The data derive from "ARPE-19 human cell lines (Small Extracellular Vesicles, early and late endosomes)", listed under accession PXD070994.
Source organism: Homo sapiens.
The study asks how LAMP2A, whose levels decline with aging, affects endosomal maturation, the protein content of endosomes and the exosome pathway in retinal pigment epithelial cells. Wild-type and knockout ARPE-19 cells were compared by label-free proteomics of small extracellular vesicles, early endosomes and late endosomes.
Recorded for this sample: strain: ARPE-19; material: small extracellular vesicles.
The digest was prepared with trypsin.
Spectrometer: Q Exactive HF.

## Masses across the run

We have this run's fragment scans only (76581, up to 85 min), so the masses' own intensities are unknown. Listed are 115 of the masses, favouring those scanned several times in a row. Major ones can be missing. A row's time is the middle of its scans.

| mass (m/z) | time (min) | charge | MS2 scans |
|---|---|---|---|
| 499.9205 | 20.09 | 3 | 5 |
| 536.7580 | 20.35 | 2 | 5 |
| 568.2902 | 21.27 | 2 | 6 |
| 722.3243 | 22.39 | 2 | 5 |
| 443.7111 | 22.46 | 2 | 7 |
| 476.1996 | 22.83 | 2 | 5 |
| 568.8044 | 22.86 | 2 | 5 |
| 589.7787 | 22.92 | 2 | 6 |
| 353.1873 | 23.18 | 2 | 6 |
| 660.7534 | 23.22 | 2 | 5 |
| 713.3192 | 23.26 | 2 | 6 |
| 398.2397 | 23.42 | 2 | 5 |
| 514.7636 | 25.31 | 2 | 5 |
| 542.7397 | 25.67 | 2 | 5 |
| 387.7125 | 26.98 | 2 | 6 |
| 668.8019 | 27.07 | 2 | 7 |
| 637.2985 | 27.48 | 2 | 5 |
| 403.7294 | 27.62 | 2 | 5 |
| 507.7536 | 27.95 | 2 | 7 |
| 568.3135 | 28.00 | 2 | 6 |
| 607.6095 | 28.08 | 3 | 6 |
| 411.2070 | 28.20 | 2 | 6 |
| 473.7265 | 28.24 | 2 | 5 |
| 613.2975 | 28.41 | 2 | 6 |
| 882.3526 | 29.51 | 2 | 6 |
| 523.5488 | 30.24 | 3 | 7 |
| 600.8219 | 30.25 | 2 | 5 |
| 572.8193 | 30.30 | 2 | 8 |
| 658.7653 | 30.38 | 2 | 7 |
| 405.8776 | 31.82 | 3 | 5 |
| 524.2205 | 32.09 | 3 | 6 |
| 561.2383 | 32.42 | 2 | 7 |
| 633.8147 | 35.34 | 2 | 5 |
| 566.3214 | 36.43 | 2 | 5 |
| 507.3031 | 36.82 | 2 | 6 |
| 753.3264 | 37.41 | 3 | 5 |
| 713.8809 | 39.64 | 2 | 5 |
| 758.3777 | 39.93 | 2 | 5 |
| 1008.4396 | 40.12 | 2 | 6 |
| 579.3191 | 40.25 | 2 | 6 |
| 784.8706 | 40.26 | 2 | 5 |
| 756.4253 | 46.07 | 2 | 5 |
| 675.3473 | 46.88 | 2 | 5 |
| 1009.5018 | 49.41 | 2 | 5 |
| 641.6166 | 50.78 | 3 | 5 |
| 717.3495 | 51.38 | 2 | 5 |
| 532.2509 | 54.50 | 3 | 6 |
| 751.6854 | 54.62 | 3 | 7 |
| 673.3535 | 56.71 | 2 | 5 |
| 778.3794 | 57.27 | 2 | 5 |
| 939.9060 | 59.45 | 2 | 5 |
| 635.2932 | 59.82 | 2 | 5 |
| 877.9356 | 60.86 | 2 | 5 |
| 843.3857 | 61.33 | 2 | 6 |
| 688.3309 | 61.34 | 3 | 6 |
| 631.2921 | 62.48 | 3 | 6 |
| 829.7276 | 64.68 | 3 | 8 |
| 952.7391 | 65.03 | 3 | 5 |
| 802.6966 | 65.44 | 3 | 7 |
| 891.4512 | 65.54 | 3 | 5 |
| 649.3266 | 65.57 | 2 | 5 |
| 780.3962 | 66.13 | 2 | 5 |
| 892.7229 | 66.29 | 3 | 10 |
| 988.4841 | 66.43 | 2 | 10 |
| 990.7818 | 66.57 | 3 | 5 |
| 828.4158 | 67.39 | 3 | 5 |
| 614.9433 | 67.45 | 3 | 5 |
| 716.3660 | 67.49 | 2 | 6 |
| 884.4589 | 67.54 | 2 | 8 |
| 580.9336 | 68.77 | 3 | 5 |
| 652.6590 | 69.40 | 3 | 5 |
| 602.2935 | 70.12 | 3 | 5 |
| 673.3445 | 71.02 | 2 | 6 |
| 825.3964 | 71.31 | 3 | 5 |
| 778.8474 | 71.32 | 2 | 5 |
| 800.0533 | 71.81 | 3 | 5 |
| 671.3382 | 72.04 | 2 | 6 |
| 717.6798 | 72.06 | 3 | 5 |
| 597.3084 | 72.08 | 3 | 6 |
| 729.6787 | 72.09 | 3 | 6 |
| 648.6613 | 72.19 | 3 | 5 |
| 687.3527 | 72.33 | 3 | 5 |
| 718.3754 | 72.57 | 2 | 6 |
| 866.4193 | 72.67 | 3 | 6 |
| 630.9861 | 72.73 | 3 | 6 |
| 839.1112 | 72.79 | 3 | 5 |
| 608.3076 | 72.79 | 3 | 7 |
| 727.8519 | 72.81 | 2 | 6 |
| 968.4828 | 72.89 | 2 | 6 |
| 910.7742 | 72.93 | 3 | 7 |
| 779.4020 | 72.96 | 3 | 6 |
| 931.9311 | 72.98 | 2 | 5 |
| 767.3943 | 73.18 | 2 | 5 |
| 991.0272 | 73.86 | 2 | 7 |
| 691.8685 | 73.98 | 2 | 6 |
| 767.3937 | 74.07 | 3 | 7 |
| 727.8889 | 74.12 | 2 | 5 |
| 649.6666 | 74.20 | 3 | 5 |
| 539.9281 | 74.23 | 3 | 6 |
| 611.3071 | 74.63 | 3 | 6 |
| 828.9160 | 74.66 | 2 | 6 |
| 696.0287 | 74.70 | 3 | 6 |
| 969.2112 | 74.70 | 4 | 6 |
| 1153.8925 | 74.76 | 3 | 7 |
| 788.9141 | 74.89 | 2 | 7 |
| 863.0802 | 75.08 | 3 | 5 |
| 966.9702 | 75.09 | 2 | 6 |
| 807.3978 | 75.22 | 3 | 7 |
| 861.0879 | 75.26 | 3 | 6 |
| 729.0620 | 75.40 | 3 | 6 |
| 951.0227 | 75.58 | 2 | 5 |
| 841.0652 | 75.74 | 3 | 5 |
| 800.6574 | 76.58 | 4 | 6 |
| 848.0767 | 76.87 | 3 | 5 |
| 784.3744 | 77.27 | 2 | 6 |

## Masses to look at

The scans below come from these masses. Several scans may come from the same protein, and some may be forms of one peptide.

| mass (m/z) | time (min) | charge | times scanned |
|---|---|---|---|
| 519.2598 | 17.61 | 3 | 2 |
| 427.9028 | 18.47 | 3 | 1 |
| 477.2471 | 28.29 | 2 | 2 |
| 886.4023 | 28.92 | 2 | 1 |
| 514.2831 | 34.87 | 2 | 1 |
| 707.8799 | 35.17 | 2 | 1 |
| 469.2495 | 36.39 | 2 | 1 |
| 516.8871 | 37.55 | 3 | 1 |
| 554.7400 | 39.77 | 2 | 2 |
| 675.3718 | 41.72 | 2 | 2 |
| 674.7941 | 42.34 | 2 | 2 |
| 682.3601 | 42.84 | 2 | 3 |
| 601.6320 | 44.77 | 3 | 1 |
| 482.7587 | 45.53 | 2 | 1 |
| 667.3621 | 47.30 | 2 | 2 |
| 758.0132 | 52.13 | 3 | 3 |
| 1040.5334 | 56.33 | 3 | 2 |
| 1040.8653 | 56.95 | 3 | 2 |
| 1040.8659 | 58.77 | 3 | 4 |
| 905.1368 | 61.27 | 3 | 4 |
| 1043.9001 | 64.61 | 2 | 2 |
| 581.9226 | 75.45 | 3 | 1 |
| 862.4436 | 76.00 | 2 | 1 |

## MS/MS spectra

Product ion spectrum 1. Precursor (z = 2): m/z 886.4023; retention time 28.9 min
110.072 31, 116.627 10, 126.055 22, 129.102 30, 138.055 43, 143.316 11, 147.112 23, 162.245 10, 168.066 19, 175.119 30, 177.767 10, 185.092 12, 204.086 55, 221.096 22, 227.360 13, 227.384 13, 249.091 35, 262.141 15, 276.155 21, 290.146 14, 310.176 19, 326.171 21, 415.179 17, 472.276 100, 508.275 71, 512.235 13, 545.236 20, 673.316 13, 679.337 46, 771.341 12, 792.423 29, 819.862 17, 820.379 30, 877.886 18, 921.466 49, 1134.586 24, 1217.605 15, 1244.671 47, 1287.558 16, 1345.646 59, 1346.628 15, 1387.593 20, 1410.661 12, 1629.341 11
Best match: M(ox)TNGAM(ox)NVEIGNPTYK
Certainty: very high, 99%
Peaks accounted for:
- y1-H2O, 129.102
- y1, 147.112
- b2-CH4SO, 185.092
- a2, 221.096
- b2, 249.091
- y2, 310.176
- y4, 508.275
- y6, 679.337
- y7, 792.423
- precursor-NH3++, 877.886
- y8, 921.466
- y10, 1134.586

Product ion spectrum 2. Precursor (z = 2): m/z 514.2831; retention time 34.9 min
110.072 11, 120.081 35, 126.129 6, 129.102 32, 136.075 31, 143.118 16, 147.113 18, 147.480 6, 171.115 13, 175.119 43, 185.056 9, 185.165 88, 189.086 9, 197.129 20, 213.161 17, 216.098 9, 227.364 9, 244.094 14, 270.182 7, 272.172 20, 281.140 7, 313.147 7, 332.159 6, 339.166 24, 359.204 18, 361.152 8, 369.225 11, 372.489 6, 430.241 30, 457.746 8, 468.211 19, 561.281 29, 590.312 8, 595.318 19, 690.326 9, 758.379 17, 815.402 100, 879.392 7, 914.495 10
Best match: LVGYSAVYR
Certainty: very high, 98%
Peaks accounted for:
- immonium Y, 136.075
- int(AV-CO), 143.118
- int(AV), 171.115
- y1, 175.119
- a2, 185.165
- b2, 213.161
- b3, 270.182
- y8++, 457.746
- y5, 595.318
- y6, 758.379
- y7, 815.402

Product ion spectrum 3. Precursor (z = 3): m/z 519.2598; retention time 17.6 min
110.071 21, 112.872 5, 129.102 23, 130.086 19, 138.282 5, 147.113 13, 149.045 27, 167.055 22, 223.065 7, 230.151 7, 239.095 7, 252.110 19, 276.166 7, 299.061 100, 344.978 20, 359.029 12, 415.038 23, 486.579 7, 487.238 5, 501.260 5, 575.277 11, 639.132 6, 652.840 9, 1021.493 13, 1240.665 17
Best match: NHSQRPATEQLM(ox)K
Certainty: high, 90%
Peaks accounted for:
- immonium H, 110.071
- y1-H2O, 129.102
- y1-NH3, 130.086
- y1, 147.113
- y2-CH4SO, 230.151
- b2, 252.110
- b10++, 575.277
- y11++, 652.840
- b9, 1021.493
- y11-CH4SO, 1240.665

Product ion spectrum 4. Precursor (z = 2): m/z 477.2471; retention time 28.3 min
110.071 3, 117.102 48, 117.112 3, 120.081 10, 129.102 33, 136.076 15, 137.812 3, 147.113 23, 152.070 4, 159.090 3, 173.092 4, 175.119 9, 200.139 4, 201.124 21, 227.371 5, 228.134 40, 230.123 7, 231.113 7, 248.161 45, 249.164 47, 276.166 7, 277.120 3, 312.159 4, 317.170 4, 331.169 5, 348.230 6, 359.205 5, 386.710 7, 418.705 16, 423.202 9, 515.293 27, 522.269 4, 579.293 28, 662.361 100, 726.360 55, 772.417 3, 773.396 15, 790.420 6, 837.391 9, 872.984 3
Best match: VQFGVM(ox)TR
Certainty: very high, 99%
Peaks accounted for:
- immonium F, 120.081
- y1, 175.119
- a2, 200.139
- b2, 228.134
- y2, 276.166
- y3-CH4SO, 359.205
- y7-H2O++, 418.705
- y3, 423.202
- y5-CH4SO, 515.293
- y4, 522.269
- y5, 579.293
- y6-CH4SO, 662.361
- y6, 726.360
- y7-CH4SO, 790.420
- y7-NH3, 837.391

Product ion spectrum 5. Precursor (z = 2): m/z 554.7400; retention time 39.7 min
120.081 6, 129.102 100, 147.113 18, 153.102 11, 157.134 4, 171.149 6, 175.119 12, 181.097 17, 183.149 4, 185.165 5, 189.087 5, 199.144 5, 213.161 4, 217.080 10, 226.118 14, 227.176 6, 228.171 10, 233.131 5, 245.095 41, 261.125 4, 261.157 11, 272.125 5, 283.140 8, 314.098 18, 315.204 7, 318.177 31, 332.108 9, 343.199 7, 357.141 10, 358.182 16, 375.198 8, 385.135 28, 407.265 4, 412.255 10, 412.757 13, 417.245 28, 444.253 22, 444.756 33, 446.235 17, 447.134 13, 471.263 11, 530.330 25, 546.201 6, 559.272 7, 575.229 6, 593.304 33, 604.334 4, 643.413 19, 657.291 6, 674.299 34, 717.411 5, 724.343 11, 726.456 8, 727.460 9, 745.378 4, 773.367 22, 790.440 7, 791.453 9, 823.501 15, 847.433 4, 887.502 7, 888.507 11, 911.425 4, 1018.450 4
Best match: ESD(-h2o)AMFAAER
Certainty: low, 45%
Peaks accounted for:
- immonium F, 120.081
- y1, 175.119
- a2, 189.087
- b2, 217.080
- b3, 314.098
- a4, 357.141
- y3, 375.198
- b4, 385.135
- y4, 446.235
- y5, 593.304
- y6, 724.343

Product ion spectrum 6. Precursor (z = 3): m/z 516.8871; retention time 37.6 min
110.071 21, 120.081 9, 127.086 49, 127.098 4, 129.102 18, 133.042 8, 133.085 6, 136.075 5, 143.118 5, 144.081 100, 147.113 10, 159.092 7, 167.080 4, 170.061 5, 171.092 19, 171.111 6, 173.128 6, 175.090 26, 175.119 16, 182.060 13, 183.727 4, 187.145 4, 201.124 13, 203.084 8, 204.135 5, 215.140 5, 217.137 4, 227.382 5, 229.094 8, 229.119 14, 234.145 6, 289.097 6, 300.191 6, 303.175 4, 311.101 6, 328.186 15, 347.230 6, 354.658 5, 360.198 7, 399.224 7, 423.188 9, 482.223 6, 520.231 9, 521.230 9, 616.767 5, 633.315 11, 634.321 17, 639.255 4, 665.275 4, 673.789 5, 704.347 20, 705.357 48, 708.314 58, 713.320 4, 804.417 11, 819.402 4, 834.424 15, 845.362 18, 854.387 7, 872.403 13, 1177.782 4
Best match: AMNNSWHPEC(cam)FR
Certainty: very high, 99%
Peaks accounted for:
- immonium H, 110.071
- immonium F, 120.081
- immonium C(cam), 133.042
- immonium W, 159.092
- a2, 175.090
- y1, 175.119
- b2, 203.084
- y5++, 354.658
- y6++, 423.188
- y3, 482.223
- y9++, 616.767
- y10-NH3++, 665.275
- y10++, 673.789
- y5, 708.314
- y6, 845.362

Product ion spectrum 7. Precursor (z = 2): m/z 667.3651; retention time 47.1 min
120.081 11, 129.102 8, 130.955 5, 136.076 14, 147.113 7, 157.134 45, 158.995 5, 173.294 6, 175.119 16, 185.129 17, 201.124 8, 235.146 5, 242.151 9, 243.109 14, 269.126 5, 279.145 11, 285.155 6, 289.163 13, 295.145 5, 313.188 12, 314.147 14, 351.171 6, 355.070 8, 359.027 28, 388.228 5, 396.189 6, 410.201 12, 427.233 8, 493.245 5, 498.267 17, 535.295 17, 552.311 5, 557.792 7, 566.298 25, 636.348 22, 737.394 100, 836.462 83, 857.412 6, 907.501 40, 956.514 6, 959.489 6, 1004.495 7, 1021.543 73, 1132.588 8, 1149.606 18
Best match: ALQNAVTTFVNR
Certainty: very high, 99%
Peaks accounted for:
- immonium F, 120.081
- a2, 157.134
- y1, 175.119
- b2, 185.129
- int(VT), 201.124
- int(LQ), 242.151
- int(QN), 243.109
- int(NAV), 285.155
- y2, 289.163
- b3, 313.188
- int(QNA), 314.147
- y3, 388.228
- b4-NH3, 410.201
- b4, 427.233
- b5, 498.267
- y4, 535.295
- y10-H2O++, 566.298
- y5, 636.348
- y6, 737.394
- y7, 836.462
- y8, 907.501
- y9, 1021.543
- y10, 1149.606

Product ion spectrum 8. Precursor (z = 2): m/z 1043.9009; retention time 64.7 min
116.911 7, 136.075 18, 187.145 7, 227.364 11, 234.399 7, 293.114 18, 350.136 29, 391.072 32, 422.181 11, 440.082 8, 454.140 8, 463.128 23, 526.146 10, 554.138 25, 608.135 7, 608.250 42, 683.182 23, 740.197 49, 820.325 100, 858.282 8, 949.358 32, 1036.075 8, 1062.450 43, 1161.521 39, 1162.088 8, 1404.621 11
Best match: C(pyrocam)SC(cam)YEGWVLEPDGESC(cam)R
Certainty: moderate, 75%
Peaks accounted for:
- immonium Y, 136.075
- int(YE), 293.114
- int(YEG), 350.136
- b3, 391.072
- y3, 422.181
- a4, 526.146
- b4, 554.138
- y5, 608.250
- b5, 683.182
- b6, 740.197
- y7, 820.325
- y8, 949.358
- y9, 1062.450
- y10, 1161.521
- y12, 1404.621

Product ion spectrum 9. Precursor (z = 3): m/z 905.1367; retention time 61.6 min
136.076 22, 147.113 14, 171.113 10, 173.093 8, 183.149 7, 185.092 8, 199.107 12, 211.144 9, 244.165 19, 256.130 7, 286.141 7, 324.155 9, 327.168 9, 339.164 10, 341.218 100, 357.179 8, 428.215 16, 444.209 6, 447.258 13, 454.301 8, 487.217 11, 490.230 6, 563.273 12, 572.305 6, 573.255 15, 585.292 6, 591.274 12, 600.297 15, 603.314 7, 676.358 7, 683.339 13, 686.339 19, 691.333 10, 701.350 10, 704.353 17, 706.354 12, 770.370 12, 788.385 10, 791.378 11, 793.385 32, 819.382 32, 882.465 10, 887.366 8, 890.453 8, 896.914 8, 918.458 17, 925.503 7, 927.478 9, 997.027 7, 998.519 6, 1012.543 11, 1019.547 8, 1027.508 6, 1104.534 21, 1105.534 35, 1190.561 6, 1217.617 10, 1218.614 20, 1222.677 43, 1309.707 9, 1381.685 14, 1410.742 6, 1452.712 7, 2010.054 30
Best match: ATSTTELPPEYLTSPLSQQSQLPPK
Certainty: very high, 99%
Peaks accounted for:
- immonium Y, 136.076
- y1, 147.113
- y3++, 171.113
- b2, 173.093
- int(LP-CO), 183.149
- int(SP), 185.092
- int(LP), 211.144
- y2, 244.165
- int(TSP), 286.141
- int(PPE), 324.155
- y3, 341.218
- b5-H2O, 444.209
- y4, 454.301
- int(PPEY), 487.217
- b6-H2O, 573.255
- b7-H2O, 686.339
- int(PEYLTS), 691.333
- int(PPEYLT), 701.350
- b7, 704.353
- y8, 925.503
- y18-NH3++, 997.027
- y9, 1012.543
- b10, 1027.508
- b11, 1190.561
- y11, 1222.677
- y12, 1309.707
- y13, 1410.742
- y18, 2010.054

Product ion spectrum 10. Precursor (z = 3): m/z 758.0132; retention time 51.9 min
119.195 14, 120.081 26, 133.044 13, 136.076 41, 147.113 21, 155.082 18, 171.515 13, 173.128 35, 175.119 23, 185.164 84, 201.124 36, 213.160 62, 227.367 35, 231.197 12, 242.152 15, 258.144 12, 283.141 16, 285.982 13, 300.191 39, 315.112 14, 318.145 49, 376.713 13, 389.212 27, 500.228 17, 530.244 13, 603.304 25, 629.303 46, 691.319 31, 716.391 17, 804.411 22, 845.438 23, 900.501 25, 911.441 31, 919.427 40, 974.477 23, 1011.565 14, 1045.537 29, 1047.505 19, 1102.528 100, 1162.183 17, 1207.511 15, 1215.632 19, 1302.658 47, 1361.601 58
Best match: SGFHTVPGQPGC(cam)QDINEC(cam)LR
Certainty: high, 90%
Peaks accounted for:
- immonium F, 120.081
- immonium C(cam), 133.044
- y1, 175.119
- int(PGQ), 283.141
- int(PGC(cam)), 315.112
- b5, 530.244
- b6, 629.303
- y5, 691.319
- y6, 804.411
- b9, 911.441
- y7, 919.427
- y8, 1047.505
- y9, 1207.511
- y11, 1361.601
Likely also present: LVSIGAEEIVDGNAK, 2+, precursor 757.91. Ions: y1 147.113, b2 213.160, b3 300.191, y4 389.212, y7 716.391, y8 845.438, y9 974.477, y12 1215.632, y13 1302.658

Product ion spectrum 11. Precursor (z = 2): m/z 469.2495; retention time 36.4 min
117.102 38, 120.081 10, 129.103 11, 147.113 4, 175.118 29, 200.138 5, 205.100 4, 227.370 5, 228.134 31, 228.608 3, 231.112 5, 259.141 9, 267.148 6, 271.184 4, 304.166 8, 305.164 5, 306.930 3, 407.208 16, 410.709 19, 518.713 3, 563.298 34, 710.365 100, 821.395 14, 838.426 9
Relative to scan 4, the neutral mass is about 16.00 Da lighter. Recurring here: that scan's b2 and y1. Moved by the same mass: scan 4's y3 to 407.208, y5 to 563.298, y6 to 710.365.
Best match: VQFGVMTR
Certainty: very high, 99%
Peaks accounted for:
- immonium F, 120.081
- y1, 175.118
- a2, 200.138
- b2, 228.134
- y2-NH3, 259.141
- int(FGV), 304.166
- y3, 407.208
- y7-H2O++, 410.709
- y5, 563.298
- y6, 710.365
- y7-NH3, 821.395
- y7, 838.426

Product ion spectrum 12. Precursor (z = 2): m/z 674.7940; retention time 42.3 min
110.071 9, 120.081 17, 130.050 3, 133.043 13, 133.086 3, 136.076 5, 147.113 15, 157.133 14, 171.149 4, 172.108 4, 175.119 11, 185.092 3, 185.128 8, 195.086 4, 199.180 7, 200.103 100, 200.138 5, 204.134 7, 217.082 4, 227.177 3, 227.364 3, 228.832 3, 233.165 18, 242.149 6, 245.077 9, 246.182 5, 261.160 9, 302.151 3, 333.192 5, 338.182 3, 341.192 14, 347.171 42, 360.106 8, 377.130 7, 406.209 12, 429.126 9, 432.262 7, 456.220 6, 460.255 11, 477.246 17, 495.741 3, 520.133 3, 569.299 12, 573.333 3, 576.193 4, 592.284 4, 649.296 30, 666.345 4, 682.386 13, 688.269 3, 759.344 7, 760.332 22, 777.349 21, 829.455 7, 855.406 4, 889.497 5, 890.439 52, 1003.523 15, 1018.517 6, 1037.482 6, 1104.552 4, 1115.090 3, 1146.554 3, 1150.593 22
Best match: (fo)-SEDC(cam)FILDHGK
Certainty: moderate, 80%
Competing matches: S(fo)EDC(cam)FILDHGK, very low, 5%
Peaks accounted for (first sequence):
- immonium H, 110.071
- immonium F, 120.081
- immonium C(cam), 133.043
- y1, 147.113
- y2, 204.134
- a2, 217.082
- b2, 245.077
- y3, 341.192
- b3, 360.106
- y4, 456.220
- b4, 520.133
- y5, 569.299
- y6, 682.386
- y7, 829.455

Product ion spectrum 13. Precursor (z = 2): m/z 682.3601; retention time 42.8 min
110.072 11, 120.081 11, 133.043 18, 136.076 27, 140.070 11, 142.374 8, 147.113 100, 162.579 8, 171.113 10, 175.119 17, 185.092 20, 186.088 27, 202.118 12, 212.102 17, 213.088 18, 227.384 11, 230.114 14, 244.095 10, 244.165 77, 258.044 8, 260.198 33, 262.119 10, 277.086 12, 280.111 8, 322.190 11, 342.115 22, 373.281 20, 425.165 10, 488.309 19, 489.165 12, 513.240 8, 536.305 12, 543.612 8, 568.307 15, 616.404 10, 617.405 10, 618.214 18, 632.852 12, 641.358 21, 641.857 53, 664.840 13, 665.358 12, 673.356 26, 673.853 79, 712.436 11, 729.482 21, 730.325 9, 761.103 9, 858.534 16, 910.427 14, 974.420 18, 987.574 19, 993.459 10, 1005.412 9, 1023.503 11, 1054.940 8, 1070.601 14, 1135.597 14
Best match: QTM(ox)EELKDLLK
Certainty: very high, 99%
Peaks accounted for:
- y1, 147.113
- a2, 202.118
- b2-H2O, 212.102
- b2-NH3, 213.088
- b2, 230.114
- y2, 260.198
- int(M(ox)E), 277.086
- y3, 373.281
- y4, 488.309
- b4-NH3, 489.165
- y5, 616.404
- b5-NH3, 618.214
- precursor-H2O++, 673.356
- precursor-NH3++, 673.853
- y6, 729.482
- y7, 858.534
- b8-NH3, 974.420
- y8, 987.574

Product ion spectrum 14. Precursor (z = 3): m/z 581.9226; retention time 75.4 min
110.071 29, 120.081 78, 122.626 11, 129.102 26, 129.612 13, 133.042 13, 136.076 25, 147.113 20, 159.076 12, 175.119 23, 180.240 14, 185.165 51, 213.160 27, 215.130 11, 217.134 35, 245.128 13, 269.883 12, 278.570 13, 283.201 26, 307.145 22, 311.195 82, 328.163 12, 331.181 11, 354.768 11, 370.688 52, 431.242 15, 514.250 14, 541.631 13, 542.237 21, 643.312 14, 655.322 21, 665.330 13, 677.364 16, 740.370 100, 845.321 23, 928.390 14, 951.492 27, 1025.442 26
Best match: M(ox)KEHIPFFEDM(ox)C(cam)K
Certainty: moderate, 75%
Peaks accounted for:
- immonium H, 110.071
- immonium F, 120.081
- y1-H2O, 129.102
- immonium C(cam), 133.042
- y1, 147.113
- y2, 307.145
- b5++, 328.163
- b4, 542.237
- b5, 655.322
- y6, 845.321
- y7-CH4SO, 928.390
- y8-CH4SO, 1025.442

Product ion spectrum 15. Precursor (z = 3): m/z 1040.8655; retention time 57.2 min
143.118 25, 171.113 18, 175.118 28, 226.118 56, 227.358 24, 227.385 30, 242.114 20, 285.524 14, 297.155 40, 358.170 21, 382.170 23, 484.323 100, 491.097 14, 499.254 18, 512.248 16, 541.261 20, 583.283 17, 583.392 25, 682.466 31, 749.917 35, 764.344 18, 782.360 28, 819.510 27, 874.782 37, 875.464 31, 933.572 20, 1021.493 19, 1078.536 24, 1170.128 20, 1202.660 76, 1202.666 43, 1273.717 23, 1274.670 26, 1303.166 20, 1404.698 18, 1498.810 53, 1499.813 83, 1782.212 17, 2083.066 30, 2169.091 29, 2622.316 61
Best match: VASGPSPGEGISPQSAQAPQAPGDNHVVPVLR picked at isotope +1
Certainty: low, 55%
Competing matches: VASGPSPGEGISPQ(deam)SAQAPQAPGDNHVVPVLR, very low, 15%; VASGPSPGEGISPQSAQ(deam)APQAPGDNHVVPVLR, very low, 15%
Peaks accounted for (first sequence):
- a2, 143.118
- b2, 171.113
- y1, 175.118
- int(PQ), 226.118
- int(SGP), 242.114
- b4-H2O, 297.155
- int(SAQA), 358.170
- y4, 484.323
- b6, 499.254
- int(PQSAQ), 512.248
- int(PGEGIS), 541.261
- int(PQSAQA), 583.283
- y5, 583.392
- y6, 682.466
- y14++, 749.917
- b9-H2O, 764.344
- b9, 782.360
- y7, 819.510
- y8, 933.572
- b12-H2O, 1021.493
- y11, 1202.666
- y12, 1273.717
- b16-H2O, 1404.698
- y14, 1498.810
- y14 isotope, 1499.813

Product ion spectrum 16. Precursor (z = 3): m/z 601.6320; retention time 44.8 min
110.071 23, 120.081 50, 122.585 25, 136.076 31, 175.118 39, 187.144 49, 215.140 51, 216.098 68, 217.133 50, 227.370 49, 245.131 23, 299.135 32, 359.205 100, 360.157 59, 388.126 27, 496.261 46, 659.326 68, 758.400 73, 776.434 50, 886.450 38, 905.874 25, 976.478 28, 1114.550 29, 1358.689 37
Best match: TNTQPFDLQVYHPSR
Certainty: very high, 99%
Peaks accounted for:
- immonium H, 110.071
- immonium F, 120.081
- immonium Y, 136.076
- y1, 175.118
- b2, 216.098
- b3-H2O, 299.135
- y3, 359.205
- int(PFD), 360.157
- y4, 496.261
- y5, 659.326
- y6, 758.400
- y7, 886.450
- y9, 1114.550
- y11, 1358.689

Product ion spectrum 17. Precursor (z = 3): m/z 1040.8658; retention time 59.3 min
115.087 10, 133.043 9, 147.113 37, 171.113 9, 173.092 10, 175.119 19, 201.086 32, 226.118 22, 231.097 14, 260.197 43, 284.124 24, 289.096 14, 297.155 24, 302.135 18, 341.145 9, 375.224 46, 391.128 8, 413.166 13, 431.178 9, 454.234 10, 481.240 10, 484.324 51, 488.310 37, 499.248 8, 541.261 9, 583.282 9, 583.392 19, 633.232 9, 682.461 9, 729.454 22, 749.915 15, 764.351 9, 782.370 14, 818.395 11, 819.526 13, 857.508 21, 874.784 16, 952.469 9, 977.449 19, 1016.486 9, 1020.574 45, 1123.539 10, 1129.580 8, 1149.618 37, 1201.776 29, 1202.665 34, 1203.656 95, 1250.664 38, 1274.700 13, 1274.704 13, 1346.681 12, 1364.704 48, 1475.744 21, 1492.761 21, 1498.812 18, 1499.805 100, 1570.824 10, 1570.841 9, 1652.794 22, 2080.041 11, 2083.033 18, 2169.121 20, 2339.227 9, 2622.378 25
Best match: VASGPSPGEGISPQSAQAPQAPGDN(deam)HVVPVLR
Certainty: high, 85%
Peaks accounted for:
- b2, 171.113
- y1, 175.119
- int(APG), 226.118
- int(PGE), 284.124
- b4-H2O, 297.155
- int(PGEG), 341.145
- int(PGEGI), 454.234
- b6-H2O, 481.240
- y4, 484.324
- b6, 499.248
- int(PGEGIS), 541.261
- y5, 583.392
- y6, 682.461
- b9-H2O, 764.351
- b9, 782.370
- y7, 819.526
- b11, 952.469
- y11, 1203.656
- y12, 1274.700
- y27-NH3++, 1346.681
- y30++, 1475.744
- y14, 1499.805
- y15, 1570.841
- y21, 2169.121
- y23, 2339.227
- y26, 2622.378

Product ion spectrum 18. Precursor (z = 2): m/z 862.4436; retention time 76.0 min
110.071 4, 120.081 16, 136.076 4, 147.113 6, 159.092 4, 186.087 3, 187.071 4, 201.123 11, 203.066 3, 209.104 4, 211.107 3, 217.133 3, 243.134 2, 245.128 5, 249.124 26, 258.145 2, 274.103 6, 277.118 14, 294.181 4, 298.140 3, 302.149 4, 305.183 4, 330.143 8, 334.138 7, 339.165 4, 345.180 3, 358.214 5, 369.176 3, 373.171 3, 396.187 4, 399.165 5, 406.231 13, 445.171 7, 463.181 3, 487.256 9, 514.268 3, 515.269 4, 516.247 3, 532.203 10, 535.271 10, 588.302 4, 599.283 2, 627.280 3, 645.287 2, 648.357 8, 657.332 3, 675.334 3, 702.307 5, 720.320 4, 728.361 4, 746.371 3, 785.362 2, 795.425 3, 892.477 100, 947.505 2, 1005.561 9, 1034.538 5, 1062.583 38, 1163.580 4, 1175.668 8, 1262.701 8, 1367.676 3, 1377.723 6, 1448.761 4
Best match: YQELQGLSKSKDAEK
Certainty: high, 85%
Peaks accounted for:
- immonium Y, 136.076
- y1, 147.113
- y2-H2O, 258.145
- b9-H2O++, 515.269
- b4-H2O, 516.247
- b5-NH3, 645.287
- b6-NH3, 702.307
- y8, 892.477
- y9, 1005.561
- y10, 1062.583
- b12, 1377.723
- b13, 1448.761

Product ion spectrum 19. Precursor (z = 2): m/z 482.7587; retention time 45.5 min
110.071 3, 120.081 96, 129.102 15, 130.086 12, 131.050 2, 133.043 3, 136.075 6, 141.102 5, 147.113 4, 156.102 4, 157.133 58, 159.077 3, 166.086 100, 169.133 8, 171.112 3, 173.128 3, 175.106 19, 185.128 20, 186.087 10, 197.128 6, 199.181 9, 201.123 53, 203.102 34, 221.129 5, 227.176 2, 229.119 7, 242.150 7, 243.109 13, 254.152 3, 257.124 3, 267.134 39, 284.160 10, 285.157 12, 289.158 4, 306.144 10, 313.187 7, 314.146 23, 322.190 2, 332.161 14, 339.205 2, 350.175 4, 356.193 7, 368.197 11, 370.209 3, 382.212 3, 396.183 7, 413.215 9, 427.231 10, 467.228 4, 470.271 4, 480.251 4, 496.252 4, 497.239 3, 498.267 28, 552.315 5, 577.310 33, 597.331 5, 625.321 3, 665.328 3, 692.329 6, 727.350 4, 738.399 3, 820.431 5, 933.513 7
Relative to scan 7, this peptide measures about 369.21 Da lighter. Shared peaks include that scan's b2, b3, b4 and b5. Moved by the same mass: scan 7's y4 to 166.086 (y1 here), y5 to 267.134 (y2 here).
Best match: ALQNAVTTF
Certainty: very high, 99%
Peaks accounted for:
- immonium F, 120.081
- a2, 157.133
- y1, 166.086
- int(AV), 171.112
- int(VT-CO), 173.128
- int(TT-CO), 175.106
- b2, 185.128
- int(NA), 186.087
- int(VT), 201.123
- int(TT), 203.102
- int(LQ), 242.150
- int(QN), 243.109
- y2, 267.134
- int(NAV), 285.157
- b3, 313.187
- int(QNA), 314.146
- int(LQN), 356.193
- int(QNAV), 413.215
- b4, 427.231
- a5, 470.271
- b5, 498.267
- b6, 597.331

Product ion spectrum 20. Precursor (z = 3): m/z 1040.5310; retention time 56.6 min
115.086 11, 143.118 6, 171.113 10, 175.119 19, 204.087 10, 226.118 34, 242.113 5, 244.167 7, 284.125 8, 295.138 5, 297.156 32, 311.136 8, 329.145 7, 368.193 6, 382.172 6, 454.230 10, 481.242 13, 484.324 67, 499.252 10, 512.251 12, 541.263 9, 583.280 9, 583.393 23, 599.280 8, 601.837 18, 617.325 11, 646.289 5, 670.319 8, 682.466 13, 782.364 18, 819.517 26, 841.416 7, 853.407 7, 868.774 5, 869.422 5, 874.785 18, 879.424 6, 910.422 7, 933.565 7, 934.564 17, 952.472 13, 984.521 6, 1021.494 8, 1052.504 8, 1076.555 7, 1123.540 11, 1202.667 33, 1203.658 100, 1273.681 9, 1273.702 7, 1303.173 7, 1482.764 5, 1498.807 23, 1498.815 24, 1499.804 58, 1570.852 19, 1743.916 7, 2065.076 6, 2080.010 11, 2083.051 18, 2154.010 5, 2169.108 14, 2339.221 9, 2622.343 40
Relative to scan 17, this peptide measures about 1.00 Da lighter. Recurring here: that scan's b6, b9, b11, y1, y4, y5, y6 and y7. Shifted by that mass: scan 17's y11 to 1202.667, y12 to 1273.702, y14 to 1498.815.
Best match: VASGPSPGEGISPQSAQAPQAPGDNHVVPVLR
Certainty: high, 90%
Peaks accounted for:
- a2, 143.118
- b2, 171.113
- y1, 175.119
- int(APG), 226.118
- int(SGP), 242.113
- int(PGE), 284.125
- b4-H2O, 297.156
- int(SGPS), 329.145
- int(AQAP), 368.193
- int(PGEGI), 454.230
- b6-H2O, 481.242
- y4, 484.324
- b6, 499.252
- int(PGEGIS), 541.263
- int(PQSAQA), 583.280
- y5, 583.393
- y11++, 601.837
- y6, 682.466
- b9, 782.364
- y7, 819.517
- y8, 933.565
- b11, 952.472
- b12-H2O, 1021.494
- y11, 1202.667
- y12, 1273.702
- y14, 1498.815

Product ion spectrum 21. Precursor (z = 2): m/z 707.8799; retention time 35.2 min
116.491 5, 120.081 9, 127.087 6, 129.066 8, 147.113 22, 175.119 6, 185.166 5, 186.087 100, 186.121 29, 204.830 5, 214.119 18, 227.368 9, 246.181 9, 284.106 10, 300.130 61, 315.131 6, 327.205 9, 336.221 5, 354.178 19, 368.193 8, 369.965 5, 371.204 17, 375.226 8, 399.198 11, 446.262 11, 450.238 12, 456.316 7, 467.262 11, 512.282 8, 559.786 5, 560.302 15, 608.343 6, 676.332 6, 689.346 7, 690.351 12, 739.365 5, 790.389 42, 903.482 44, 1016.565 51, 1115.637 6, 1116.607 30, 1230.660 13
Best match: GQNVLLTENAEVK
Certainty: very high, 99%
Peaks accounted for:
- y1, 147.113
- b2, 186.087
- int(NV), 214.119
- y2, 246.181
- b3, 300.130
- int(ENA), 315.131
- int(NVL), 327.205
- a4, 371.204
- y3, 375.226
- b4, 399.198
- y4, 446.262
- b5, 512.282
- y5, 560.302
- b6-NH3, 608.343
- y6, 689.346
- y7, 790.389
- y8, 903.482
- y9, 1016.565
- y10, 1115.637

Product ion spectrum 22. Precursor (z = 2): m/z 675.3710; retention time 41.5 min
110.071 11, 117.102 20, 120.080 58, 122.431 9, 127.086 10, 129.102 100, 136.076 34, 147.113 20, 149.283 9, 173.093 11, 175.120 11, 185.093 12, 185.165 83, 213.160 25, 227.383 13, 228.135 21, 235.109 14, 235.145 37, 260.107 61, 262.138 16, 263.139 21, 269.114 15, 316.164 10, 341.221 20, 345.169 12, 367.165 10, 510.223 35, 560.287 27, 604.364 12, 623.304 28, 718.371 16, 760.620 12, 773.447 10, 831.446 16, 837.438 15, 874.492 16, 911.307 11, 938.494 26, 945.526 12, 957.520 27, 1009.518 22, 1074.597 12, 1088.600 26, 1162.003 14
Best match: IVQATTLLTM(ox)DK
Certainty: very high, 99%
Peaks accounted for:
- y1-H2O, 129.102
- y1, 147.113
- a2, 185.165
- b2, 213.160
- y2, 262.138
- b3, 341.221
- y4, 510.223
- y10-H2O++, 560.287
- y5, 623.304
- y6-H2O, 718.371
- y7, 837.438
- y8-CH4SO, 874.492
- y8, 938.494
- y9-CH4SO, 945.526
- y9, 1009.518
- b10, 1088.600

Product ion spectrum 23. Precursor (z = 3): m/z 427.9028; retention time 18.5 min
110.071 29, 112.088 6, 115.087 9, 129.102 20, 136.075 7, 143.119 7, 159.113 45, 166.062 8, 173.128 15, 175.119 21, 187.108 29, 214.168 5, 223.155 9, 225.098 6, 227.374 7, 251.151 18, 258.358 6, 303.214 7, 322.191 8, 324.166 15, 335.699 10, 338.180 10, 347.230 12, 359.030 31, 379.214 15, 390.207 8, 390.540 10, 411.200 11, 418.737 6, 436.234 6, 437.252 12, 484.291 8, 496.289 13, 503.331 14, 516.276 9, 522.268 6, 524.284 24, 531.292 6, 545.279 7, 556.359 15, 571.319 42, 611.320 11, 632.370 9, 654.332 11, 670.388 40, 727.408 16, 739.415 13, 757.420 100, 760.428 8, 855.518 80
Best match: LHAAEQESLKR
Certainty: very high, 99%
Peaks accounted for:
- immonium H, 110.071
- immonium R-NH3, 112.088
- y1, 175.119
- a2, 223.155
- b2, 251.151
- y2, 303.214
- b3, 322.191
- y10+++, 390.207
- y10+++ isotope, 390.540
- y7-H2O++, 436.234
- y4, 503.331
- y9++, 516.276
- b5, 522.268
- y5, 632.370
- y6, 760.428

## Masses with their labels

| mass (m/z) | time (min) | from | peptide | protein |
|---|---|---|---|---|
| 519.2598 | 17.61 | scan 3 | NHSQRPATEQLM(ox)K | TNIK |
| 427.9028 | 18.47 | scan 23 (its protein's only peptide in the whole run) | LHAAEQESLKR | MGAT4B (rests on one peptide) |
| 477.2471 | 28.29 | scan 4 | VQFGVM(ox)TR | HGS |
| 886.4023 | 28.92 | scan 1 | M(ox)TNGAM(ox)NVEIGNPTYK | LRP1 |
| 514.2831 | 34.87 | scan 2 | LVGYSAVYR | SERINC5 |
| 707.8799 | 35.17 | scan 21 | GQNVLLTENAEVK | TNIK (or a close relative) |
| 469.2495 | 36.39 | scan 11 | VQFGVMTR | HGS |
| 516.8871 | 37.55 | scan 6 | AMNNSWHPEC(cam)FR | LIMS1 (or a close relative) |
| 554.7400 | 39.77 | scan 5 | ESD(-h2o)AMFAAER (only a guess) | HGS, if the peptide is right |
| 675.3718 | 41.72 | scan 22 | IVQATTLLTM(ox)DK | AFDN |
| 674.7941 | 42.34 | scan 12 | (fo)-SEDC(cam)FILDHGK (site uncertain) | GSN |
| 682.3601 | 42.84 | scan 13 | QTM(ox)EELKDLLK | HGS |
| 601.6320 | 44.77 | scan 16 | TNTQPFDLQVYHPSR | LRP1 |
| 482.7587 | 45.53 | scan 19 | ALQNAVTTF | HGS |
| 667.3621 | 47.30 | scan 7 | ALQNAVTTFVNR | HGS |
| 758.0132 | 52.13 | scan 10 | SGFHTVPGQPGC(cam)QDINEC(cam)LR | LRP1 |
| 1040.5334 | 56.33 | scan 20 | VASGPSPGEGISPQSAQAPQAPGDNHVVPVLR | MVP |
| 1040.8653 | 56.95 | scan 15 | VASGPSPGEGISPQSAQAPQAPGDNHVVPVLR picked at isotope +1 (modification uncertain) | MVP |
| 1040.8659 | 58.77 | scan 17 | VASGPSPGEGISPQSAQAPQAPGDN(deam)HVVPVLR | MVP |
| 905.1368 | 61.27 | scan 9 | ATSTTELPPEYLTSPLSQQSQLPPK | HGS |
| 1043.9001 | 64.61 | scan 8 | C(pyrocam)SC(cam)YEGWVLEPDGESC(cam)R (uncertain) | LRP1, if the peptide is right |
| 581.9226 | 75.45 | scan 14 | M(ox)KEHIPFFEDM(ox)C(cam)K (uncertain) | SERINC5, if the peptide is right |
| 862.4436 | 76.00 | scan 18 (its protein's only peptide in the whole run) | YQELQGLSKSKDAEK | TCHHL1 (rests on one peptide) |

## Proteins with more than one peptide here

- Scans 1, 10 and 16: 3 peptides of Prolow-density lipoprotein receptor-related protein 1 (LRP1, Q07954). These scans cover residues 1518-1532, 3811-3830 and 4459-4474 of its 4544 residues. Scan 8 may belong here too.
- Scans 3 and 21: 2 peptides of TRAF2 and NCK-interacting protein kinase (TNIK, Q9UKE5). These scans cover residues 156-168 and 273-285 of its 1360 residues. 1 of the peptides could also come from a close relative.
- Scans 4, 7, 9, 11, 13 and 19: 5 peptides of Hepatocyte growth factor-regulated tyrosine kinase substrate (HGS, O14964). These scans cover residues 87-97, 171-178, 227-251 and 411-422 of its 777 residues. Scan 5 may belong here too.